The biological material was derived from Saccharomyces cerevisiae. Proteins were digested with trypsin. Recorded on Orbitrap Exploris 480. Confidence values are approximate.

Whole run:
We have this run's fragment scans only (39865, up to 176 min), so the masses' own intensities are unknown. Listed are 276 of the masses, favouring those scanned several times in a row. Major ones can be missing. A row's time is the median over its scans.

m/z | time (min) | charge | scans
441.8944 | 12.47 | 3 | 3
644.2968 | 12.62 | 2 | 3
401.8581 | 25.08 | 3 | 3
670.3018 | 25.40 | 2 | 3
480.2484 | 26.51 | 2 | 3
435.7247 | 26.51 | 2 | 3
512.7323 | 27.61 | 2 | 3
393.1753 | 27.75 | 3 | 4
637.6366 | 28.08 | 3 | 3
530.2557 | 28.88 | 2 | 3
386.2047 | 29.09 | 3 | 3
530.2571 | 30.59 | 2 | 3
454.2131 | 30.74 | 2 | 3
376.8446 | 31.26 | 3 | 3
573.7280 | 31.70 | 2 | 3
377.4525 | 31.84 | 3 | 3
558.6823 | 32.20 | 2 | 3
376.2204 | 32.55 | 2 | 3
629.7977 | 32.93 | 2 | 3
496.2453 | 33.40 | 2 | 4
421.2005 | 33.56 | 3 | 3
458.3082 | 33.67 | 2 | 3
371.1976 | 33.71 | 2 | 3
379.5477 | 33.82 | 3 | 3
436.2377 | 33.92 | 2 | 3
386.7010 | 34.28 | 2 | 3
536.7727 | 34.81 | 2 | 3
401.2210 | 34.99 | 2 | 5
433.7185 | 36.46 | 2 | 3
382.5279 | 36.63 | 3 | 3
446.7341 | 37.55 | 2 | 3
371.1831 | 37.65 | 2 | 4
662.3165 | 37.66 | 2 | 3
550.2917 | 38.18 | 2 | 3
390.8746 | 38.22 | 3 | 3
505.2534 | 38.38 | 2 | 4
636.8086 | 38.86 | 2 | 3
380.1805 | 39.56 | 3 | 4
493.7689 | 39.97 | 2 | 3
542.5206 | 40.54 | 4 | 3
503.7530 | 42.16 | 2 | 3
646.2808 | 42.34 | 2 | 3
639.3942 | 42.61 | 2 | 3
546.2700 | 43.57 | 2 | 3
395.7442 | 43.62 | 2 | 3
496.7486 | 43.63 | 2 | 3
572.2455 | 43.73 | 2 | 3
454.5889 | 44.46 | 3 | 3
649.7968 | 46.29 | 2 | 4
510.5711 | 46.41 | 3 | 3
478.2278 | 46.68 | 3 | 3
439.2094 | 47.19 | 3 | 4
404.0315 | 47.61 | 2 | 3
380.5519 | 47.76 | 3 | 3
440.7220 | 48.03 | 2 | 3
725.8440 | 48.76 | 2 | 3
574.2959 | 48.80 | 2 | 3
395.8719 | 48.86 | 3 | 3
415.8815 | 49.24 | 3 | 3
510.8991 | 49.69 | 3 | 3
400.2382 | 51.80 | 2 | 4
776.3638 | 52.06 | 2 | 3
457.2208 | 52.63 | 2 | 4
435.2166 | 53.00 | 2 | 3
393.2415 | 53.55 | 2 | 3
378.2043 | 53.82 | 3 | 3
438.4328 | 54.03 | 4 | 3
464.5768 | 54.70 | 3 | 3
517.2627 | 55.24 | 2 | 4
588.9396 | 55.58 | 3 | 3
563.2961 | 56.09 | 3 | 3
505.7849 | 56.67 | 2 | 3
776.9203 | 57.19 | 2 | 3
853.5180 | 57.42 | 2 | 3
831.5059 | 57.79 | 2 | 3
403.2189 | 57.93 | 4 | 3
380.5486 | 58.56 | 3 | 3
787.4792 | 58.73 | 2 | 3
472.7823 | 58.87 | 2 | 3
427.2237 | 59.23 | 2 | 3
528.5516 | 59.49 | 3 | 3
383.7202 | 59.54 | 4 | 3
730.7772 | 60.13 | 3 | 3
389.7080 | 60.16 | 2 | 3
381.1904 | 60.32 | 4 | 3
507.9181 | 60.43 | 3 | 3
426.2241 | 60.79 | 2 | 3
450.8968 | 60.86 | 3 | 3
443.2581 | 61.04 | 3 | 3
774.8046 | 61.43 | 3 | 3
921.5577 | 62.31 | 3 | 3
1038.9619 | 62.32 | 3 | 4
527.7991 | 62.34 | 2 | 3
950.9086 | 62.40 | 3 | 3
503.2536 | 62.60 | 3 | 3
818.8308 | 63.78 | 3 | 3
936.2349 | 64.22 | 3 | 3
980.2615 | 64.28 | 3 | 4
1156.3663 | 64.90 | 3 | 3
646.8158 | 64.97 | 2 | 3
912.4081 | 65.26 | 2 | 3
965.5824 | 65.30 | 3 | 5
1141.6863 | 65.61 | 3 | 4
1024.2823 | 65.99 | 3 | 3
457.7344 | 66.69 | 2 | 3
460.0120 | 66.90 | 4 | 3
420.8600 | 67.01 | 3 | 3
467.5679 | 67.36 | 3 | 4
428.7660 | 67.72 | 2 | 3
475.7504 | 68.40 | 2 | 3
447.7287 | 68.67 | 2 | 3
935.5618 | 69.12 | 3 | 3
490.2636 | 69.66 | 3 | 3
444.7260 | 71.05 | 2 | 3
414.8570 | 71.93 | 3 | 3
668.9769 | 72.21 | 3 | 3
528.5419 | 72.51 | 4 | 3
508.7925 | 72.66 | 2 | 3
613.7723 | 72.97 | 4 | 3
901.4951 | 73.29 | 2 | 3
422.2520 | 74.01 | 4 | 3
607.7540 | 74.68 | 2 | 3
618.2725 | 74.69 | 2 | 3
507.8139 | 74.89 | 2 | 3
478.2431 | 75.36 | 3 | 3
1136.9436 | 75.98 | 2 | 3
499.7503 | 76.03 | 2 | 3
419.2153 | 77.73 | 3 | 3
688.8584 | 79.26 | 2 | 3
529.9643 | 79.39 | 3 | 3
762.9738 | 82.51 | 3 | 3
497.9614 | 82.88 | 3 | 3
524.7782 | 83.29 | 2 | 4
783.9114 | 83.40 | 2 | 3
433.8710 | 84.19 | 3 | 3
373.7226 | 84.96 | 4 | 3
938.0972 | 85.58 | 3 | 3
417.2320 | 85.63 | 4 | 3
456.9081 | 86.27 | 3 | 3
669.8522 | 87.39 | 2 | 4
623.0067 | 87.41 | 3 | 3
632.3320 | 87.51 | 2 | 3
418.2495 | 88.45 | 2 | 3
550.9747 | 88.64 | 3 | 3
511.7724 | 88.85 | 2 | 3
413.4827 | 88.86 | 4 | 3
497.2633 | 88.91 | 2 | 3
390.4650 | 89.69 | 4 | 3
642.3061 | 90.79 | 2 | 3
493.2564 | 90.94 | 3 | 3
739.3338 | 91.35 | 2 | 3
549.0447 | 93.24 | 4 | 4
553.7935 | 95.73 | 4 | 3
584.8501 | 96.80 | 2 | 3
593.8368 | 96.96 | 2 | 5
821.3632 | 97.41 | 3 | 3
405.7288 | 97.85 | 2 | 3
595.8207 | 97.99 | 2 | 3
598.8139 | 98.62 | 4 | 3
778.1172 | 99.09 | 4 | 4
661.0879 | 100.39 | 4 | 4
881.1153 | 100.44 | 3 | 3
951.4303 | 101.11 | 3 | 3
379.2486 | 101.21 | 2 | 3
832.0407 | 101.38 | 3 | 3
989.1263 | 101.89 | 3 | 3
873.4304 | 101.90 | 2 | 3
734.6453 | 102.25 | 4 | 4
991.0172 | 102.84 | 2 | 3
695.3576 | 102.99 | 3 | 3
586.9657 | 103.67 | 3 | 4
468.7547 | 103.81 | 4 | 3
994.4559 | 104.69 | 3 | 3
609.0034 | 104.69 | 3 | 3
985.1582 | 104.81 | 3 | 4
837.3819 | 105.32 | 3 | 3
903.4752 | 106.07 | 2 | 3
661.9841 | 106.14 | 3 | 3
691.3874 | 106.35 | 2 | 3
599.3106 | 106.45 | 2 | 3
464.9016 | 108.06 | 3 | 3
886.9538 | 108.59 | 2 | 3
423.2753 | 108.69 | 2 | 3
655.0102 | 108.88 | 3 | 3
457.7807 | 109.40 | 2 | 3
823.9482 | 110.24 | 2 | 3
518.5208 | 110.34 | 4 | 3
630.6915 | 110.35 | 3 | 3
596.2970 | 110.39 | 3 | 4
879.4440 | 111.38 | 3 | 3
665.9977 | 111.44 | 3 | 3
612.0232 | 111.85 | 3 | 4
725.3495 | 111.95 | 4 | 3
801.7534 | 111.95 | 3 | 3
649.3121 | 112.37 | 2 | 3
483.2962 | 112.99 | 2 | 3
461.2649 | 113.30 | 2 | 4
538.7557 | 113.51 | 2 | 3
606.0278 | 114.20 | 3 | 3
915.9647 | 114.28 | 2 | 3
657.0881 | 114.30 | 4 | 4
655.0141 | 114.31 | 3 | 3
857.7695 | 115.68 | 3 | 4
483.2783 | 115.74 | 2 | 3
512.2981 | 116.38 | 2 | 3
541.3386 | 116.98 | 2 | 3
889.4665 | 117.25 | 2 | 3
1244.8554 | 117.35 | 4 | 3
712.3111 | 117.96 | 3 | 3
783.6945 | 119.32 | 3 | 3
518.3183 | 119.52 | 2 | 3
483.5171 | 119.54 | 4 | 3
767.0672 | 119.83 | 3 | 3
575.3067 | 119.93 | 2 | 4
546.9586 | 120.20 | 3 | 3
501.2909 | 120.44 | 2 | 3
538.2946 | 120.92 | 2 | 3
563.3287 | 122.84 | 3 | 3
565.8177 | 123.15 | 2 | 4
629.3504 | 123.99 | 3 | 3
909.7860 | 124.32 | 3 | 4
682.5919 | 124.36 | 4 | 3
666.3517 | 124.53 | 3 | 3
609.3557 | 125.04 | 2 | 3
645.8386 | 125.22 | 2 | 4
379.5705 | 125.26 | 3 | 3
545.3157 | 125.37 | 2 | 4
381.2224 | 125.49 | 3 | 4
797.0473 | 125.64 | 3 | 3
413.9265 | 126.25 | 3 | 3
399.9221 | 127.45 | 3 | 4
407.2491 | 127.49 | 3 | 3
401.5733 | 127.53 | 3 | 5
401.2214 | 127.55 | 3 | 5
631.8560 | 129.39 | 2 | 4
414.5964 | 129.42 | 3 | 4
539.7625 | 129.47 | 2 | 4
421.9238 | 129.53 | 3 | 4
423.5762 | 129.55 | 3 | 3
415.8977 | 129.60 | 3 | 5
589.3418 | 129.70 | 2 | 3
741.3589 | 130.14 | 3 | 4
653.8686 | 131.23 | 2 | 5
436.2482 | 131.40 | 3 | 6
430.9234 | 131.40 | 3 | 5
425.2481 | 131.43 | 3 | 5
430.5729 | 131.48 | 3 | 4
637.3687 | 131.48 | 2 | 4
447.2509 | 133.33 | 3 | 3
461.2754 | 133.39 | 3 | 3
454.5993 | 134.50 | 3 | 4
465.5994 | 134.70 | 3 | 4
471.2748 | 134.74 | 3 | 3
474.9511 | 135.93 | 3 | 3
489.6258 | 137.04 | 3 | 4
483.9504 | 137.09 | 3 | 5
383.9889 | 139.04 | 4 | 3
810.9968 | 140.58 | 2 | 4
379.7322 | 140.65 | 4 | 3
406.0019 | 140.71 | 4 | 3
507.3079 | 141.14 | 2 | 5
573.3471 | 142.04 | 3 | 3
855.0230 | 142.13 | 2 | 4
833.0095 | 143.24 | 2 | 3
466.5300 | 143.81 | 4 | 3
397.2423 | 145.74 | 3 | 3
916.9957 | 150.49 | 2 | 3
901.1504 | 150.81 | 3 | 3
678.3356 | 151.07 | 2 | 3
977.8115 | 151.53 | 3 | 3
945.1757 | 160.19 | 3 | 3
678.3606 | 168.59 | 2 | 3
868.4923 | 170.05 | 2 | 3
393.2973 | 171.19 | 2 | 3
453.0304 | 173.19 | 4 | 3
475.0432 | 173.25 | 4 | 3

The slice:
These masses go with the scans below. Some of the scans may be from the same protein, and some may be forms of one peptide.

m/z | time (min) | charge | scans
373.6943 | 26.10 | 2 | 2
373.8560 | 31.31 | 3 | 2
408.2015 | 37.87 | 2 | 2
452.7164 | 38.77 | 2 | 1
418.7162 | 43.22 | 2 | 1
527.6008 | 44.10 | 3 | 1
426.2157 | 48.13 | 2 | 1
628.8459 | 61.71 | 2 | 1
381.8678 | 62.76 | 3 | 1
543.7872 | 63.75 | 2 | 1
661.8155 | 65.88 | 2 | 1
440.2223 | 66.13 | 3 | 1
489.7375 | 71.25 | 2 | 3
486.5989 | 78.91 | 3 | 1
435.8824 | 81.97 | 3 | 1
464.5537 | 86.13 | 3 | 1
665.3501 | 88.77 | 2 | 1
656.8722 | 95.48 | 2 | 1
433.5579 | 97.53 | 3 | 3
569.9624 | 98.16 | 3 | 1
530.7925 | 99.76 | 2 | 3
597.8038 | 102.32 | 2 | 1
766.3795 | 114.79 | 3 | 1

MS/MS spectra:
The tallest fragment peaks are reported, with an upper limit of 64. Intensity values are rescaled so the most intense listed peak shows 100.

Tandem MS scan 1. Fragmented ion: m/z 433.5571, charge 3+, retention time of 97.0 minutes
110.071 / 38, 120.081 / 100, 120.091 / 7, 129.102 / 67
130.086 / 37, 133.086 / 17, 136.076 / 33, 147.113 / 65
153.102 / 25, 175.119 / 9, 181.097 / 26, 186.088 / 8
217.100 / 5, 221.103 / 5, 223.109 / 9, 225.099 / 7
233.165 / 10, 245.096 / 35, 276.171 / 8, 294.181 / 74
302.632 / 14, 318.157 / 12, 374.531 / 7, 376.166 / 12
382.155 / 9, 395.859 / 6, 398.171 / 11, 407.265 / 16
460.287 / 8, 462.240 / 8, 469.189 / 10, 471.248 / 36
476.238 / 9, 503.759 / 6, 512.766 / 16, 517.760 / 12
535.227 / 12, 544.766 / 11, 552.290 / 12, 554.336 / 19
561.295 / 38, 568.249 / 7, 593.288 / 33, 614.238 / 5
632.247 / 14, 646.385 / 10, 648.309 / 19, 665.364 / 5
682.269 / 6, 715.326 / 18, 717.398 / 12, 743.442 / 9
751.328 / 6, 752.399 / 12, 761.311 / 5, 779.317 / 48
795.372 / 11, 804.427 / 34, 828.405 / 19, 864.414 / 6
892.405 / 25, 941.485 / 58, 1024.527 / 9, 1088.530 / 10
Top hit: IPM[+15.9949]HSYFIFK
Estimated probability: 99%
Other possibilities: none in contention
Fragment assignments: immonium F 120.08 | y2 294.18 | y1-H2O 129.10 | y1 147.11 | y7 941.49 | int PM[+15.9949]HSYF 779.32 | immonium H 110.07 | y9-CH4SO²⁺ 561.30 | y1-NH3 130.09 | y7²⁺ 471.25 | int PM[+15.9949] 245.10 | y6 804.43 | immonium Y 136.08 | y9²⁺ 593.29 | b7 892.41 | y4 554.34 | b7-CH4SO 828.41 | y8-CH4SO²⁺ 512.77 | y3 407.27 | int PM[+15.9949]HSY 632.25 | int HSYF 535.23 | y5 717.40 | int SYF 398.17 | y8²⁺ 544.77 | y8 1088.53 | int PM[+15.9949]HS 469.19 | int PM[+15.9949]H 382.16 | y8-CH4SO 1024.53 | y2-H2O 276.17 | y7-H2O²⁺ 462.24 | int HS 225.10 | int PM[+15.9949]-CO 217.10

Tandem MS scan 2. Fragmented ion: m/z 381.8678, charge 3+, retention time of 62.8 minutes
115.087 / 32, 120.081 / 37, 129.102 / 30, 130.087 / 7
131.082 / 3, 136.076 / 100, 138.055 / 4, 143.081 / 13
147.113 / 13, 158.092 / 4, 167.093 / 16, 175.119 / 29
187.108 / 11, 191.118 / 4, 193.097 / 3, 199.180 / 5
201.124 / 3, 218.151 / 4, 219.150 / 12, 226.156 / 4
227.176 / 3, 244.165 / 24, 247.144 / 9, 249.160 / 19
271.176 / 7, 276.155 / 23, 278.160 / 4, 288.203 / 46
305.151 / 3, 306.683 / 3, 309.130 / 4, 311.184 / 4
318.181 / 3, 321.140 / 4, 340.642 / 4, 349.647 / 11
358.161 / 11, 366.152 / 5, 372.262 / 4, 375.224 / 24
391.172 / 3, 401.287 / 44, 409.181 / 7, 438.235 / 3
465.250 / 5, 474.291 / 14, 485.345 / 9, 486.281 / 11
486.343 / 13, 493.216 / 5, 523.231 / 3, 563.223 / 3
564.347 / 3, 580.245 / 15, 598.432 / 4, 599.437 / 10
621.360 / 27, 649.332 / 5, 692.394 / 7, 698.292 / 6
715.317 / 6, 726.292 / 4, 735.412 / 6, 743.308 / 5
Top hit: DVH[+57.0215]NGYILR
Estimated probability: 70%
Other possibilities: none in contention
Fragment assignments: immonium Y 136.08 | y2 288.20 | y3 401.29 | y1 175.12 | y5 621.36 | b5 580.25 | a2 187.11 | y2-NH3 271.18 | b3 409.18 | a6 715.32 | y6 735.41 | y7²⁺ 465.25 | b6 743.31 | int IL-CO 199.18 | int H[+57.0215]NG 366.15 | y1-NH3 158.09 | int H[+57.0215]N 309.13 | y5²⁺ 311.18 | b6-NH3 726.29 | b4 523.23 | y4 564.35 | b3-H2O 391.17 | int IL 227.18 | b5-NH3 563.22

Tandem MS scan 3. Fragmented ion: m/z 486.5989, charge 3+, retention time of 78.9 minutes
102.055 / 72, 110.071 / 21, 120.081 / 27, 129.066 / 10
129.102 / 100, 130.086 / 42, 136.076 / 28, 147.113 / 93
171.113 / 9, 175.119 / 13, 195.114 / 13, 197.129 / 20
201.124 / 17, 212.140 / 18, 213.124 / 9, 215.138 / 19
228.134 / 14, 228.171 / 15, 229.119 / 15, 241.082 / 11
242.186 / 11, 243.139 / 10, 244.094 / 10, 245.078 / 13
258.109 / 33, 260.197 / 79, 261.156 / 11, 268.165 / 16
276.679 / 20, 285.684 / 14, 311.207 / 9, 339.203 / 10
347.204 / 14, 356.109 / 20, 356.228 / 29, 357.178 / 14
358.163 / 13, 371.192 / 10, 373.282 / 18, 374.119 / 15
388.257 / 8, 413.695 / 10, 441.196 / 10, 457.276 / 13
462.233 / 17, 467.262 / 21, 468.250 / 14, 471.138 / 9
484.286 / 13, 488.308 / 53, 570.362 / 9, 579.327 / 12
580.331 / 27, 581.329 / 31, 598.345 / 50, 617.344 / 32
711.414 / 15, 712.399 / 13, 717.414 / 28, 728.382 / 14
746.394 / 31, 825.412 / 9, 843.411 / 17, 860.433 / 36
Top hit: KVQEINEEDILK
Estimated probability: 99%
Other possibilities: none in contention
Fragment assignments: y1-H2O 129.10 | y1 147.11 | y2 260.20 | immonium E 102.06 | y4 488.31 | y1-NH3 130.09 | y7 860.43 | int QE 258.11 | y5 617.34 | y6 746.39 | b5-NH3 581.33 | b3 356.23 | b4-H2O 467.26 | int EED-H2O 356.11 | y3 373.28 | y7-NH3 843.41 | int DI-CO 201.12 | b2 228.17 | int EED 374.12 | int DI 229.12 | int VQ 228.13 | int VQE 357.18 | y6-H2O 728.38 | b4-NH3 468.25 | int ED 245.08 | int EDI 358.16 | b6 712.40 | y2-H2O 242.19 | int QEI 371.19 | int NE 244.09 | b4²⁺ 243.14 | b3-NH3 339.20

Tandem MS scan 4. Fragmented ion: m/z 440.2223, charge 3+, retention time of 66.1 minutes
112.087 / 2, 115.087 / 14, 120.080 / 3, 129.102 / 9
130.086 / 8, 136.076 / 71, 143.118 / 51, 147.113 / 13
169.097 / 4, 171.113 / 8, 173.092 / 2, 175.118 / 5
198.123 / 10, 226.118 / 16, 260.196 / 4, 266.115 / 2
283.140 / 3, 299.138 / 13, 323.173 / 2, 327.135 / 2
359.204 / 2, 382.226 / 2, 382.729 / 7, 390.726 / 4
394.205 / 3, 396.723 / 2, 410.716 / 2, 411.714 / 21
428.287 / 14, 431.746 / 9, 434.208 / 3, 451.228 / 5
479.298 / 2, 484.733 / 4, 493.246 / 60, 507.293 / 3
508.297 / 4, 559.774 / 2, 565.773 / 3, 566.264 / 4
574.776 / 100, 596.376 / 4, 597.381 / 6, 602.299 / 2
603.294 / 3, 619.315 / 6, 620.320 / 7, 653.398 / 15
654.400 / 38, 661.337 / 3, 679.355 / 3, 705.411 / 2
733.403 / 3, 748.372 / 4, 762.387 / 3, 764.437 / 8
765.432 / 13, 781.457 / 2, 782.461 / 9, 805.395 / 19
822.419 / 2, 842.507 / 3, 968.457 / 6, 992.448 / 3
Top hit: GLYYGSYRSPR
Estimated probability: 99%
Other possibilities: none in contention
Fragment assignments: y9²⁺ 574.78 | immonium Y 136.08 | y8²⁺ 493.25 | a2 143.12 | y7²⁺ 411.71 | y7-NH3 805.40 | int YY-CO 299.14 | b2 171.11 | y8-NH3 968.46 | y1 175.12 | y6-NH3 748.37 | y8-NH3²⁺ 484.73 | y9-NH3²⁺ 566.26 | y5-NH3 661.34 | y9-H2O²⁺ 565.77 | immonium R-NH3 112.09 | int YY 327.14 | y3 359.20 | y7 822.42

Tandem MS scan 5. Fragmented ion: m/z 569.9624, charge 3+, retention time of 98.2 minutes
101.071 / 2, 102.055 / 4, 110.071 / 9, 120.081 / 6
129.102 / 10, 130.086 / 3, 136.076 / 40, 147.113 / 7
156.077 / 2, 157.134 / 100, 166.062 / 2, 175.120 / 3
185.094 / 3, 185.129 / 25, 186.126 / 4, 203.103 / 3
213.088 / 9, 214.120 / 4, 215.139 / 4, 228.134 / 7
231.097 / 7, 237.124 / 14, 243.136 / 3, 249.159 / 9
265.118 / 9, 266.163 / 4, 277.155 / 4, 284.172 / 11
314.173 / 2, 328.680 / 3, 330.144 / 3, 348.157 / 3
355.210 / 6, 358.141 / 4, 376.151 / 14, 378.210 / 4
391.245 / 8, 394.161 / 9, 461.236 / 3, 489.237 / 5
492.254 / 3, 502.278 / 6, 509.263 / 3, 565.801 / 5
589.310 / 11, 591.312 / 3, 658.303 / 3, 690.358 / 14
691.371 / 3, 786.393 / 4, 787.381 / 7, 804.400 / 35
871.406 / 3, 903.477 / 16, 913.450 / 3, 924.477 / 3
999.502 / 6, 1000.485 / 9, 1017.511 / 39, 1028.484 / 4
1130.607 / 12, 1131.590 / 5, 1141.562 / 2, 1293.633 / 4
Top hit: AIETYINVNTSFAHK
Estimated probability: 99%
Other possibilities: none in contention
Fragment assignments: a2 157.13 | immonium Y 136.08 | y9 1017.51 | y7 804.40 | b2 185.13 | y8 903.48 | y6 690.36 | int TY-CO 237.12 | int ETY-H2O 376.15 | y10 1130.61 | y5 589.31 | y2 284.17 | y1-H2O 129.10 | int ET-H2O 213.09 | y9-NH3 1000.49 | int YI-CO 249.16 | immonium H 110.07 | int TY 265.12 | int ETY 394.16 | y7-NH3 787.38 | int IN 228.13 | y1 147.11 | int ET 231.10 | y4 502.28 | y9-H2O 999.50 | y3 355.21 | immonium F 120.08 | y10²⁺ 565.80 | y2-H2O 266.16 | immonium E 102.06 | int NV 214.12 | int NV-CO 186.13 | y7-H2O 786.39 | int IE-CO 215.14 | int YI 277.16 | y1-NH3 130.09 | b6 691.37 | int ET-CO 203.10 | int IE 243.14 | y9²⁺ 509.26 | b3 314.17

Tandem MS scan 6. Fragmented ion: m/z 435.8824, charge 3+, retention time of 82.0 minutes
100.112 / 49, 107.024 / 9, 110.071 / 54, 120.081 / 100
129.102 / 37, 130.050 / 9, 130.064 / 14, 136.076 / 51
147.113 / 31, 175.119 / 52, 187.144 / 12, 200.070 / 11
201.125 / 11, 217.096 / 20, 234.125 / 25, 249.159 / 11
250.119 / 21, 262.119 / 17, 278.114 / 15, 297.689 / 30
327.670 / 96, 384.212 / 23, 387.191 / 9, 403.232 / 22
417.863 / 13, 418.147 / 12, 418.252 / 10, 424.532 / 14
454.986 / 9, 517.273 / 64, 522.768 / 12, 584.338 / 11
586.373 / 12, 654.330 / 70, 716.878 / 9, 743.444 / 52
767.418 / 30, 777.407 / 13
Top hit: NFNYIHNLDR
Estimated probability: 99%
Other possibilities: none in contention
Fragment assignments: immonium F 120.08 | y5²⁺ 327.67 | y5 654.33 | y4 517.27 | immonium H 110.07 | y1 175.12 | immonium Y 136.08 | y6 767.42 | a2 234.13 | y6²⁺ 384.21 | y3 403.23 | int NY-CO 250.12 | b2 262.12 | int NY 278.11 | y8²⁺ 522.77

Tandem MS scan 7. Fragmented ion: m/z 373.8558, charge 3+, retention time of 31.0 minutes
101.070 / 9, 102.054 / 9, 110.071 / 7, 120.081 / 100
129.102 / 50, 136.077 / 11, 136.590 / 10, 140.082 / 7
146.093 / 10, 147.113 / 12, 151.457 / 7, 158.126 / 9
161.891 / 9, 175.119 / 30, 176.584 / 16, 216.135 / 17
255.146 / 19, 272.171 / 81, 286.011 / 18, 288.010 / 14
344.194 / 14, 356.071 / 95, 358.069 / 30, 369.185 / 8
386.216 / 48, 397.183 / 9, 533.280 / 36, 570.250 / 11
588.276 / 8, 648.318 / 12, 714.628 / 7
Top hit: SKQQDFNPR
Estimated probability: 99%
Other possibilities: none in contention
Fragment assignments: immonium F 120.08 | y2 272.17 | y3 386.22 | y4 533.28 | y1 175.12 | y2-NH3 255.15 | b2 216.14 | b3 344.19 | y5 648.32 | b5-NH3 570.25 | y2²⁺ 136.59 | immonium Q 101.07 | y3-NH3 369.19

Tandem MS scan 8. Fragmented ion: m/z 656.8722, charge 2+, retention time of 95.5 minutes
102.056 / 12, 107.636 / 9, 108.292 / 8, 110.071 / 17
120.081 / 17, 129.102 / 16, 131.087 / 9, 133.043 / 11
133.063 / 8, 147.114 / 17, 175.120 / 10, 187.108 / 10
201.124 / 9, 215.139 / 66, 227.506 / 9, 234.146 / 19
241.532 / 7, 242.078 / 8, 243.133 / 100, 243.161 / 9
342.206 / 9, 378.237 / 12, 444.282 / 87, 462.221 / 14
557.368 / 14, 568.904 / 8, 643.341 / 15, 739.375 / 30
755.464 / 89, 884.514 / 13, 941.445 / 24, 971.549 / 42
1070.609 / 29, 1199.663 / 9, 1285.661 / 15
Top hit: LEVSEPTLPISK
Estimated probability: 99%
Other possibilities: none in contention
Fragment assignments: b2 243.13 | y7 755.46 | y4 444.28 | a2 215.14 | y9 971.55 | y10 1070.61 | y2 234.15 | y1 147.11 | y1-H2O 129.10 | y5 557.37 | y8 884.51 | immonium E 102.06 | y7²⁺ 378.24 | int VS 187.11 | y11 1199.66 | b3 342.21 | int IS 201.12

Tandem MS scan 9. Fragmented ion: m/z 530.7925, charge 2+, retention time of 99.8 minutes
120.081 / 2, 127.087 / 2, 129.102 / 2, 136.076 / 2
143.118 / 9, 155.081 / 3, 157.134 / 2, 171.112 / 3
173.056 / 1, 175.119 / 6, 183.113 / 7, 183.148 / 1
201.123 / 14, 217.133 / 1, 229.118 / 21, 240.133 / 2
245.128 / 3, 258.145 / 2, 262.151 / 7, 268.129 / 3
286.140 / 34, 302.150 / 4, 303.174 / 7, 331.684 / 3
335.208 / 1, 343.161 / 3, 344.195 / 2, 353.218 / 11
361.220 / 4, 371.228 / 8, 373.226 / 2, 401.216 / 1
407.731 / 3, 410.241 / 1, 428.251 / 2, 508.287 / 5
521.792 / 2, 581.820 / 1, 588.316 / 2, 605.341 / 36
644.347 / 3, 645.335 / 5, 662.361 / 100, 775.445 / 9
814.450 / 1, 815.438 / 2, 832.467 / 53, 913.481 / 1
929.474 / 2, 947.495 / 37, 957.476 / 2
Top hit: LDGLGPFVSR
Estimated probability: 99%
Other possibilities: none in contention
Fragment assignments: y6 662.36 | y8 832.47 | y9 947.50 | y5 605.34 | b3 286.14 | b2 229.12 | a2 201.12 | y7 775.45 | int GL-CO 143.12 | y5²⁺ 303.17 | y2 262.15 | y1 175.12 | y4 508.29 | y6-NH3 645.34 | int GPF 302.15 | y3 361.22 | y2-NH3 245.13 | int DGLG 343.16 | y8-H2O²⁺ 407.73 | y6-H2O 644.35 | y6²⁺ 331.68 | int GP 155.08 | b3-H2O 268.13 | int GL 171.11 | y3-NH3 344.20 | immonium F 120.08 | a3 258.15 | int GP-CO 127.09 | y5-NH3 588.32 | precursor-H2O²⁺ 521.79 | y8-NH3 815.44 | int GPFV 401.22 | y8-H2O 814.45 | int DG 173.06

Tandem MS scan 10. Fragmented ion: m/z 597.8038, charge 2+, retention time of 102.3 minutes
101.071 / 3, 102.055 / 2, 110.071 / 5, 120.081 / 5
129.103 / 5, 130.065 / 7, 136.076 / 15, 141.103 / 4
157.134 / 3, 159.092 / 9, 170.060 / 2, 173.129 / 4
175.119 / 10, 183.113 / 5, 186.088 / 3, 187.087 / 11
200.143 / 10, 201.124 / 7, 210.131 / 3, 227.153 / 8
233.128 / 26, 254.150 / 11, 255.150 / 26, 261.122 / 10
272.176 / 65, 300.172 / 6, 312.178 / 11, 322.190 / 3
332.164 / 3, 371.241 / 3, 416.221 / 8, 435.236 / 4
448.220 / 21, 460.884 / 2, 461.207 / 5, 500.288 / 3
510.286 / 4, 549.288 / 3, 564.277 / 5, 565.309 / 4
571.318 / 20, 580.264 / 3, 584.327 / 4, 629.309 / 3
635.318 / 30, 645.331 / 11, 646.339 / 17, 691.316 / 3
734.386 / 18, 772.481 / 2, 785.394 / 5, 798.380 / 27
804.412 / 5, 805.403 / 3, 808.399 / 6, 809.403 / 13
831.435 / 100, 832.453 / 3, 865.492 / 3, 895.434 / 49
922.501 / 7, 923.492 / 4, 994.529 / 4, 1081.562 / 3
Top hit: WIPYAELM[+15.9949]R
Estimated probability: 99%
Other possibilities: none in contention
Fragment assignments: y7-CH4SO 831.44 | a2 272.18 | y7 895.43 | y5 635.32 | y6 798.38 | y7²⁺ 448.22 | y5-CH4SO 571.32 | y6-CH4SO 734.39 | immonium Y 136.08 | y1 175.12 | immonium W 159.09 | y7-CH4SO²⁺ 416.22 | b2 300.17 | y4 564.28 | int AELM[+15.9949] 461.21 | y3 435.24 | y3-CH4SO 371.24 | immonium E 102.06

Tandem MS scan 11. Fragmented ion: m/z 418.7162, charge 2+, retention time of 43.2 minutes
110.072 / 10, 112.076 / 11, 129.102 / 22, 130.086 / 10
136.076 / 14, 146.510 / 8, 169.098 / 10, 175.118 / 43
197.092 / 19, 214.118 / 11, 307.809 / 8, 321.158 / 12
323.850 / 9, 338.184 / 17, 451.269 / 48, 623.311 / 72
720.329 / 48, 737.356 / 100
Top hit: VNGDIYR
Estimated probability: 99%
Other possibilities: none in contention
Fragment assignments: y6 737.36 | y5 623.31 | y6-NH3 720.33 | y3 451.27 | y1 175.12 | b2-NH3 197.09 | y2 338.18 | immonium Y 136.08 | y2-NH3 321.16 | b2 214.12

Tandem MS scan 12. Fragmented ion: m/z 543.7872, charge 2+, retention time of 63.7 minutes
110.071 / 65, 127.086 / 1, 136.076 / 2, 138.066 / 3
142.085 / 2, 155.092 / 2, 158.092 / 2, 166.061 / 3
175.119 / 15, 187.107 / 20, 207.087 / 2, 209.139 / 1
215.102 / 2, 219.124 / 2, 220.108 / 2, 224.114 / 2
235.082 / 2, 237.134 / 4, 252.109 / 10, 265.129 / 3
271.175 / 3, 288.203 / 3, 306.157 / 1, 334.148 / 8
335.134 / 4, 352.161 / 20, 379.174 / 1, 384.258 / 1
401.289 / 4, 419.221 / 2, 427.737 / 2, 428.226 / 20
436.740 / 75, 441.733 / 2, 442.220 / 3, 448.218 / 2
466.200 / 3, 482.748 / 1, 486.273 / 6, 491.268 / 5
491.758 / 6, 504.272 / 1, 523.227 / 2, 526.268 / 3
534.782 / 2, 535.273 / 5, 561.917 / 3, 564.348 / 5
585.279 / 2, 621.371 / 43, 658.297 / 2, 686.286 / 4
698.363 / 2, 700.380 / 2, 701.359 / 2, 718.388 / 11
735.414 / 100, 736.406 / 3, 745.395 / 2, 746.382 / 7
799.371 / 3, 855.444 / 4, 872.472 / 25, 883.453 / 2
Top hit: DVHNGYILR
Estimated probability: 99%
Other possibilities: none in contention
Fragment assignments: y6 735.41 | y7²⁺ 436.74 | immonium H 110.07 | y5 621.37 | y7 872.47 | a2 187.11 | b3 352.16 | y7-NH3²⁺ 428.23 | y1 175.12 | y6-NH3 718.39 | int HN 252.11 | b3-H2O 334.15 | y8²⁺ 486.27 | y4 564.35 | precursor-NH3²⁺ 535.27 | int VH 237.13 | b6-NH3²⁺ 335.13 | b6 686.29 | y7-NH3 855.44 | y3 401.29 | y2 288.20 | y2-NH3 271.18 | b4 466.20 | b7 799.37 | immonium Y 136.08 | y1-NH3 158.09 | b8-NH3²⁺ 448.22 | precursor-H2O²⁺ 534.78 | b5 523.23 | a6 658.30 | b2 215.10 | int HN-CO 224.11 | y3-NH3 384.26 | int VH-CO 209.14

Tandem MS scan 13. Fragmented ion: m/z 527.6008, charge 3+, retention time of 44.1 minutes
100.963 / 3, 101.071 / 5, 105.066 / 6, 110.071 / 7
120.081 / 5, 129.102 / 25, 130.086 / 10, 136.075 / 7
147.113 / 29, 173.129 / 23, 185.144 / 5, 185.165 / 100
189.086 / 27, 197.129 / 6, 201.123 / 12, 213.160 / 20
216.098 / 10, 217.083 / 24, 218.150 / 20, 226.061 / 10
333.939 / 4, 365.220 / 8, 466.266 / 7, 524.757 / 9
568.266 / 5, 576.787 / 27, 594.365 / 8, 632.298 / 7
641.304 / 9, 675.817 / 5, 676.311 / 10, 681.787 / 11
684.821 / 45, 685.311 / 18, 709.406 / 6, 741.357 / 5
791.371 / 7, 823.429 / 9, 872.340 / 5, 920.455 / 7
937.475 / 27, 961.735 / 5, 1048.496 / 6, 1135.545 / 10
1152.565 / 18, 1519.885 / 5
Top hit: VISESQNNDKTFAK
Estimated probability: 99%
Other possibilities: none in contention
Fragment assignments: a2 185.17 | y12²⁺ 684.82 | y1 147.11 | y10²⁺ 576.79 | int SE-CO 189.09 | y8 937.48 | y1-H2O 129.10 | int SE 217.08 | b2 213.16 | y2 218.15 | y10 1152.57 | y2-NH3 201.12 | int SQ 216.10 | y1-NH3 130.09 | y12-NH3²⁺ 676.31 | y10-NH3 1135.55 | y7 823.43 | y9-NH3²⁺ 524.76 | y11²⁺ 641.30 | y5 594.37 | y3 365.22 | y8-NH3 920.46 | y4 466.27 | y11-H2O²⁺ 632.30 | y9-NH3 1048.50 | y10-NH3²⁺ 568.27 | immonium F 120.08 | immonium Q 101.07 | y13²⁺ 741.36 | y12-H2O²⁺ 675.82

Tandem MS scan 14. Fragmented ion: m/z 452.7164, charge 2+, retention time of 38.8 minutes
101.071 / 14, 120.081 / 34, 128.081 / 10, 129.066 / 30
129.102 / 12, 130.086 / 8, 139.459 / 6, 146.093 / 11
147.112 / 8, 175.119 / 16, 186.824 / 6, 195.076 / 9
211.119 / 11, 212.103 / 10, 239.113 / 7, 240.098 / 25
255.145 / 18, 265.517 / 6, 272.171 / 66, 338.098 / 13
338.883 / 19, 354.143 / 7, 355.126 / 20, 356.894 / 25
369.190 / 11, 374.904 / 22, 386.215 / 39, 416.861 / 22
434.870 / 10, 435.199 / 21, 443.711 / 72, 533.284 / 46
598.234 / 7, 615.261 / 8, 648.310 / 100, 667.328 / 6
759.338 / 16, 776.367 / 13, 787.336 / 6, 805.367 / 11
Compared with scan 7, this peptide measures about 215.13 Da lighter. The peaks in common include that scan's y1, y2, y3, y4 and y5.
Top hit: QQDFNPR
Estimated probability: 99%
Other possibilities: none in contention
Fragment assignments: y5 648.31 | precursor-H2O²⁺ 443.71 | y2 272.17 | y4 533.28 | y3 386.22 | immonium F 120.08 | b2-NH3 240.10 | b3-NH3 355.13 | y2-NH3 255.15 | y1 175.12 | y6-NH3 759.34 | a1 101.07 | y6 776.37 | y3-NH3 369.19 | int NP 212.10 | b3-H2O 354.14 | b2-H2O 239.11

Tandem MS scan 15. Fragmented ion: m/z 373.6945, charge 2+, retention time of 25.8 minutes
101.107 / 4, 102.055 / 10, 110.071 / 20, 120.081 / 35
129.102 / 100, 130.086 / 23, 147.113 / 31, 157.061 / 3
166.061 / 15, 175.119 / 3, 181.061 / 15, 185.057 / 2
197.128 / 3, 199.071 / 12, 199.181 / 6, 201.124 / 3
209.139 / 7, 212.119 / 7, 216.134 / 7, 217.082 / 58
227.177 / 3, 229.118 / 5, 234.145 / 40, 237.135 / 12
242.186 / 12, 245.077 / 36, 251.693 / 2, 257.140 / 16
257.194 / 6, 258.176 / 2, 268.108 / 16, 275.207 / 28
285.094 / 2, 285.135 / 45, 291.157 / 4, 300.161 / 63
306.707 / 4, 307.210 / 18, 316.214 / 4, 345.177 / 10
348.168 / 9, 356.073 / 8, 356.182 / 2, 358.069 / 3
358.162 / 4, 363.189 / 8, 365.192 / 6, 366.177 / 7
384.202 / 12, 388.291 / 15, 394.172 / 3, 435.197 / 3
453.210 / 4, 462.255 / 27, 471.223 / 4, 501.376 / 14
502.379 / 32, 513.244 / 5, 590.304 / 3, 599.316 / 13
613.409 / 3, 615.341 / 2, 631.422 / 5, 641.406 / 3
Top hit: no reliable match

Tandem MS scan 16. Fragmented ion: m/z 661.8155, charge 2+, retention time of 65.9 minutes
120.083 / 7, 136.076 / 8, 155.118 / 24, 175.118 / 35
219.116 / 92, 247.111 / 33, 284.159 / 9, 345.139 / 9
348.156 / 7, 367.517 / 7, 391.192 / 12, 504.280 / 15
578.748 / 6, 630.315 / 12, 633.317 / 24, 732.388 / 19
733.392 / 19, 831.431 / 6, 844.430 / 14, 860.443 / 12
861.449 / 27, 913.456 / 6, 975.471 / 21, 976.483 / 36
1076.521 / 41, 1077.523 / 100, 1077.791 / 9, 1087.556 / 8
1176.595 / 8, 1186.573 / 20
Top hit: M[+15.9949]VTDQVELTDR
Estimated probability: 99%
Other possibilities: none in contention
Fragment assignments: a2 219.12 | y9 1076.52 | y1 175.12 | b2 247.11 | y5 633.32 | y8 975.47 | y6 732.39 | y4 504.28 | y3 391.19 | y7 860.44 | b3-CH4SO 284.16 | int TDQ 345.14 | b3 348.16

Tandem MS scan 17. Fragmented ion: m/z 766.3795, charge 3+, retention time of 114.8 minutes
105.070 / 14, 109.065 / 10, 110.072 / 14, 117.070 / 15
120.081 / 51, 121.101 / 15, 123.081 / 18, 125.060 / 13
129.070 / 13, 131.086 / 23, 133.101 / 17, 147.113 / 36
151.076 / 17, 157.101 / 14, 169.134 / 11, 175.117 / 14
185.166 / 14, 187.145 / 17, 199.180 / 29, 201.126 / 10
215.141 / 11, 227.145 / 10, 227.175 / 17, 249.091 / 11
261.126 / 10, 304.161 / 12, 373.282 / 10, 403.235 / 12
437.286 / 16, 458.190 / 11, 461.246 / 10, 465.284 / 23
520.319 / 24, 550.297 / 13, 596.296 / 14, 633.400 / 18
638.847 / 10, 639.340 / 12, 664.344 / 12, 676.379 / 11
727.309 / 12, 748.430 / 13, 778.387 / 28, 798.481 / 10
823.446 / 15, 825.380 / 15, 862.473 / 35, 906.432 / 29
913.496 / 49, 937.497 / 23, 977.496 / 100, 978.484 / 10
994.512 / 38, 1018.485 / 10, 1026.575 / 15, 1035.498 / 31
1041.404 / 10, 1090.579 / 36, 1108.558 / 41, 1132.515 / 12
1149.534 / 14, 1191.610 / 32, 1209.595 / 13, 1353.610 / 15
Top hit: LVM[+15.9949]TPVSSLGFNEQNNFVER
Estimated probability: 99%
Other possibilities: none in contention
Fragment assignments: immonium F 120.08 | y8 1035.50 | y7 906.43 | y6 778.39 | y11 1353.61 | y9 1149.53 | a2 185.17 | y1 175.12 | y4 550.30 | y3 403.24 | y2 304.16 | y9-NH3 1132.52 | y5 664.34 | b4 461.25
Likely co-fragmented peptide: IITHPNFNGNTLDNDIM[+15.9949]LIK, 3+, precursor 767.06. Ions: y1 147.11 | b2 227.18 | y3 373.28 | b4 465.28 | y4 520.32 | y5 633.40 | b6 676.38 | y6 748.43 | b7 823.45 | y7 862.47 | b8 937.50 | y8 977.50 | b9 994.51 | y9 1090.58 | b10 1108.56

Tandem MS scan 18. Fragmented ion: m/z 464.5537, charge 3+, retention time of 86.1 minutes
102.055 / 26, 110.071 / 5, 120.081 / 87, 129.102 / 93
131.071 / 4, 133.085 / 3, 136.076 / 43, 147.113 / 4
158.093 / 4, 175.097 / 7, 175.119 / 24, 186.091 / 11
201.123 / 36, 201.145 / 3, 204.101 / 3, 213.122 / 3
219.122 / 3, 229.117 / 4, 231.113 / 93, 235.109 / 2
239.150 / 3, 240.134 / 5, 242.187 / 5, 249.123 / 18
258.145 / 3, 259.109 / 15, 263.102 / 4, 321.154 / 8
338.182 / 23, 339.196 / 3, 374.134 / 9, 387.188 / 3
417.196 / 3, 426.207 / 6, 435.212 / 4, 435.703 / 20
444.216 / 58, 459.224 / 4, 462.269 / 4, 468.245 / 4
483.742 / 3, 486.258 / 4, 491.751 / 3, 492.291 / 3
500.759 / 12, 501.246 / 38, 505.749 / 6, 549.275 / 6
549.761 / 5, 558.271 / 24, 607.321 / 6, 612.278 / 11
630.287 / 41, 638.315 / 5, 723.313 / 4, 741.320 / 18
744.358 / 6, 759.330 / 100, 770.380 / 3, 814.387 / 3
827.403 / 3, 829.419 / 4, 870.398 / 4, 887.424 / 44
Top hit: EFDIKEEYYR
Estimated probability: 99%
Other possibilities: none in contention
Fragment assignments: y5 759.33 | immonium F 120.08 | y6²⁺ 444.22 | y6 887.42 | immonium Y 136.08 | y4 630.29 | y3 501.25 | int DI-CO 201.12 | a1 102.06 | y8²⁺ 558.27 | y1 175.12 | y2 338.18 | y6-NH3²⁺ 435.70 | a2 249.12 | y5-H2O 741.32 | b2-H2O 259.11 | y7²⁺ 500.76 | y4-H2O 612.28 | b3-H2O 374.13 | y2-NH3 321.15 | b6-H2O 744.36 | int IK 242.19 | y8-NH3²⁺ 549.76 | int KE-H2O 240.13 | int DI 229.12 | y1-NH3 158.09 | int FD 263.10 | int DIKE 486.26 | y6-NH3 870.40 | y6-H2O²⁺ 435.21 | int KEE 387.19 | int KE 258.15 | y7-H2O²⁺ 491.75 | int FD-CO 235.11

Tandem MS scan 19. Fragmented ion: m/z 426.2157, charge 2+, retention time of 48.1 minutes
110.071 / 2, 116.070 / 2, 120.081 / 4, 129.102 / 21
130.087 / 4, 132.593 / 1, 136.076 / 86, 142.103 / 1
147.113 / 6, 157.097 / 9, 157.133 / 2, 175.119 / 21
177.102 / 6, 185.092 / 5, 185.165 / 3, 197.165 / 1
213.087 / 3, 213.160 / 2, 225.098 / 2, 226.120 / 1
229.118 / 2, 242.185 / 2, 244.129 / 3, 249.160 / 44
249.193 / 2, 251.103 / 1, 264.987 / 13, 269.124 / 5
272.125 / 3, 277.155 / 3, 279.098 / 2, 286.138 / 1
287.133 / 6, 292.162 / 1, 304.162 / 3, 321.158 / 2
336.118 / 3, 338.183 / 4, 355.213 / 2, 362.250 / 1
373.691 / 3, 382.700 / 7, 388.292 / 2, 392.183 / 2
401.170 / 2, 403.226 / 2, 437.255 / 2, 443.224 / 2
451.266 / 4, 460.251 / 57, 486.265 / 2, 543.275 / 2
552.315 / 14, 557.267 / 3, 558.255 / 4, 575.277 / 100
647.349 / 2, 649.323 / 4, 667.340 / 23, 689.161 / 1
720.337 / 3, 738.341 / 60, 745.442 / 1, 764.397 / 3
Top hit: SPDTLYR
Estimated probability: 99%
Other possibilities: none in contention
Fragment assignments: immonium Y 136.08 | y5 667.34 | y1 175.12 | y4 552.32 | a2 157.10 | y6²⁺ 382.70 | b2 185.09 | y5-H2O 649.32 | y3 451.27 | y2 338.18 | a3 272.13 | y6-H2O²⁺ 373.69 | y6 764.40 | b4 401.17 | y2-NH3 321.16

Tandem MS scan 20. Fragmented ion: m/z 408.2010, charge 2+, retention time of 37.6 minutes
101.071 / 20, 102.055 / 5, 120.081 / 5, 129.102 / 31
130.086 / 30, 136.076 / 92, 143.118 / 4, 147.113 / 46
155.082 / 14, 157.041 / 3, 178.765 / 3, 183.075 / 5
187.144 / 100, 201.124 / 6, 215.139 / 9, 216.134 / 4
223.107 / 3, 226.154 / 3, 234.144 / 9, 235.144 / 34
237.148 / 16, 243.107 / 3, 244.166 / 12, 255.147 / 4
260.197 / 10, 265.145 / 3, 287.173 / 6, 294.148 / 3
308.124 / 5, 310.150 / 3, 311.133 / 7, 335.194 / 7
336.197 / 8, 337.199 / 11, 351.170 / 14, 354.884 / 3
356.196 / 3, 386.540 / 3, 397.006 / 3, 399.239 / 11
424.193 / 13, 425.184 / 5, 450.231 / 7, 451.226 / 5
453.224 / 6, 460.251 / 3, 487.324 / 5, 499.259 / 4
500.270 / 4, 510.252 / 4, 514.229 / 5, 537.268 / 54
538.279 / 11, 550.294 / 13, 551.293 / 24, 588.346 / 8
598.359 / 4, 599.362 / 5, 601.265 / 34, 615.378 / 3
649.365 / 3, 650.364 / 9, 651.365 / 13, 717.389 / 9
Top hit: TLSYGM[+15.9949]K
Estimated probability: 99%
Other possibilities: none in contention
Fragment assignments: a2 187.14 | immonium Y 136.08 | y5-CH4SO 537.27 | y1 147.11 | y5 601.27 | y1-H2O 129.10 | y1-NH3 130.09 | y3 351.17 | b2 215.14 | y4-CH4SO 450.23 | y3-CH4SO 287.17 | int LS 201.12 | int SYG 308.12 | y4 514.23 | y2 294.15

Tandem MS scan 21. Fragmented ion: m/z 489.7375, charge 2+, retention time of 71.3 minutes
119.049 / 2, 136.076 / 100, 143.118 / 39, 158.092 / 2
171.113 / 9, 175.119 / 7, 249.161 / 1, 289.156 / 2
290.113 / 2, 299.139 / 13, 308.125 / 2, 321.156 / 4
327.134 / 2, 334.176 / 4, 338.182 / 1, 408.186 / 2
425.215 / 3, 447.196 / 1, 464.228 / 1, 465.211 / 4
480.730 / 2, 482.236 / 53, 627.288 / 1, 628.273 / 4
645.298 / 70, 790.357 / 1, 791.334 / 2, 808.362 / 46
Compared with scan 4, the neutral mass is about 340.18 Da lighter. The peaks in common include that scan's b2 and y1. Moved by the same mass: that scan's y7 to 482.24 (y4 here).
Top hit: GLYYGSYR
Estimated probability: 99%
Other possibilities: none in contention
Fragment assignments: immonium Y 136.08 | y5 645.30 | y4 482.24 | y6 808.36 | a2 143.12 | int YY-CO 299.14 | b2 171.11 | y1 175.12 | y2-NH3 321.16 | y4-NH3 465.21 | y5-NH3 628.27 | b3 334.18 | y3 425.22 | precursor-H2O²⁺ 480.73 | y6-NH3 791.33 | y1-NH3 158.09 | int YY 327.13 | int YGS-H2O 290.11 | y3-NH3 408.19 | int YGS 308.13 | y2 338.18 | y4-H2O 464.23 | y6-H2O 790.36 | y5-H2O 627.29

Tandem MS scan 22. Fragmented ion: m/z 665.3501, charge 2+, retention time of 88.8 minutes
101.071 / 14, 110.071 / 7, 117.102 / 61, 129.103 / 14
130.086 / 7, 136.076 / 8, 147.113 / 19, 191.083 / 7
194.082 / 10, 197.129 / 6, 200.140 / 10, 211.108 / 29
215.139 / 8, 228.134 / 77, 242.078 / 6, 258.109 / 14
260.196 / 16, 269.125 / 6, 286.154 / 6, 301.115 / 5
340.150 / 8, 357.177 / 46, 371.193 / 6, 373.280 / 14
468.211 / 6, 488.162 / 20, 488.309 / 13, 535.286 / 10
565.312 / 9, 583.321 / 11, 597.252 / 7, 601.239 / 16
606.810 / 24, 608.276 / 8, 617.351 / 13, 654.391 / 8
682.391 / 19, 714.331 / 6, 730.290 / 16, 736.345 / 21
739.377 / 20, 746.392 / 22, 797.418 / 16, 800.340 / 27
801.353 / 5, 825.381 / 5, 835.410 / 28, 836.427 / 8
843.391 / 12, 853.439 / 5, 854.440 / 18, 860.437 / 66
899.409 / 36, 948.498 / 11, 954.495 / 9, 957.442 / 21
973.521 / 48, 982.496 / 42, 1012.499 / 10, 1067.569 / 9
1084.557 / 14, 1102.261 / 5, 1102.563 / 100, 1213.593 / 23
Relative to scan 3, the neutral mass is about 128.09 Da lighter. Recurring here: scan 3's y1, y2, y3, y4, y5, y6 and y7. Shifted by that mass: that scan's b3 to 228.13 (b2 here).
Top hit: VQEINEEDILK
Estimated probability: 99%
Other possibilities: none in contention
Fragment assignments: y9 1102.56 | b2 228.13 | y7 860.44 | y8 973.52 | b3 357.18 | b2-NH3 211.11 | y10-H2O²⁺ 606.81 | y10-NH3 1213.59 | y6 746.39 | int NEED 488.16 | y1 147.11 | y2 260.20 | y9-H2O 1084.56 | immonium Q 101.07 | y3 373.28 | int QE 258.11 | y1-H2O 129.10 | y5 617.35 | y4 488.31 | a2 200.14 | b3-NH3 340.15 | y1-NH3 130.09 | int QEI 371.19

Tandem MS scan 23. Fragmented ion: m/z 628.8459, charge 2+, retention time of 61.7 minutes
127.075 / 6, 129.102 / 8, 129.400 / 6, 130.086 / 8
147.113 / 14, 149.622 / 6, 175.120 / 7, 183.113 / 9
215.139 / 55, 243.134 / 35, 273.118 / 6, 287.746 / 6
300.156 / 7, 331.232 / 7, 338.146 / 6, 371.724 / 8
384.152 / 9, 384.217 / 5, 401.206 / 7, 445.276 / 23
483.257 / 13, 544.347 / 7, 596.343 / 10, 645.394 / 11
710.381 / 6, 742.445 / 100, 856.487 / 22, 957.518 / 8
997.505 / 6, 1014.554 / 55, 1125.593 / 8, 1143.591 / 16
Top hit: IEGTNPTVNAIK
Estimated probability: 99%
Other possibilities: none in contention
Fragment assignments: y7 742.45 | y10 1014.55 | a2 215.14 | b2 243.13 | y4 445.28 | y8 856.49 | y11 1143.59 | y1 147.11 | int PTVNA 483.26 | y6 645.39 | int PTVNAI 596.34 | y1-H2O 129.10 | y1-NH3 130.09 | y7²⁺ 371.72 | y11-H2O 1125.59 | y3 331.23 | b4 401.21 | b3 300.16 | y5 544.35 | b10 997.51 | int GTN 273.12

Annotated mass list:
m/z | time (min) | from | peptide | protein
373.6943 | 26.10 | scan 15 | unknown | -
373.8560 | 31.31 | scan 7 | SKQQDFNPR | MBA1
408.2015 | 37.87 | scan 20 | TLSYGM[+15.9949]K | PET309
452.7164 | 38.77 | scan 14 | QQDFNPR | MBA1
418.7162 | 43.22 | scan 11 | VNGDIYR | MBA1
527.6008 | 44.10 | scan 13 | VISESQNNDKTFAK | ETR1
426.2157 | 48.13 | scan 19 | SPDTLYR | PEX8
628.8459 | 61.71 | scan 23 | IEGTNPTVNAIK | PEX17
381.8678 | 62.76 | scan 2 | DVH[+57.0215]NGYILR (uncertain) | BI4 (or a close relative), if the peptide is right
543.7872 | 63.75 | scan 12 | DVHNGYILR | BI4 (or a close relative)
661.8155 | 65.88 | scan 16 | M[+15.9949]VTDQVELTDR | PEX17
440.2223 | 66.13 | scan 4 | GLYYGSYRSPR | BI4 (or a close relative)
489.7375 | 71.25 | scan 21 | GLYYGSYR | BI4 (or a close relative)
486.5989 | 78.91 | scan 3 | KVQEINEEDILK | COX16
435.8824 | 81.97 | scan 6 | NFNYIHNLDR | CBS1
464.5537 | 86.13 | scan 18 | EFDIKEEYYR | COX16
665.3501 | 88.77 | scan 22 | VQEINEEDILK | COX16
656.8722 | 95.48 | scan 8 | LEVSEPTLPISK | PEX8
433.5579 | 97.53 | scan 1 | IPM[+15.9949]HSYFIFK | BI4 (or a close relative)
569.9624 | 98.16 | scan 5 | AIETYINVNTSFAHK | MBA1
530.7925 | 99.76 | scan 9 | LDGLGPFVSR | COQ2
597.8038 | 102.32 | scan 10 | WIPYAELM[+15.9949]R | COQ2
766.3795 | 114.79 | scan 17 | LVM[+15.9949]TPVSSLGFNEQNNFVER | PEX17

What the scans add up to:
- Scans 1, 4, 12 and 21: 4 peptides of Intron-encoded RNA maturase bI4 (BI4, P03879). These scans cover residues 71-79, 100-110 and 219-228 of its 638 residues. Each could also come from a close relative. Scan 2 may belong here too.
- Scans 3, 18 and 22: 3 peptides of Cytochrome c oxidase assembly protein COX16, mitochondrial (COX16, P47081). These scans cover residues 66-77 and 84-93 of its 118 residues.
- Scans 5, 7, 11 and 14: 4 peptides of Inner membrane mitoribosome receptor MBA1, mitochondrial (MBA1, P38300). These scans cover residues 46-54, 119-133 and 268-274 of its 278 residues.
- Scans 8 and 19: 2 peptides of Peroxisomal biogenesis factor 8 (PEX8, P53248). These scans cover residues 42-48 and 79-90 of its 589 residues.
- Scans 9 and 10: 2 peptides of 4-hydroxybenzoate polyprenyltransferase, mitochondrial (COQ2, P32378). These scans cover residues 66-75 and 80-88 of its 372 residues.
- Scans 16, 17 and 23: 3 peptides of Peroxisomal membrane protein PEX17 (PEX17, P40155). These scans cover residues 22-33, 87-106 and 160-170 of its 199 residues.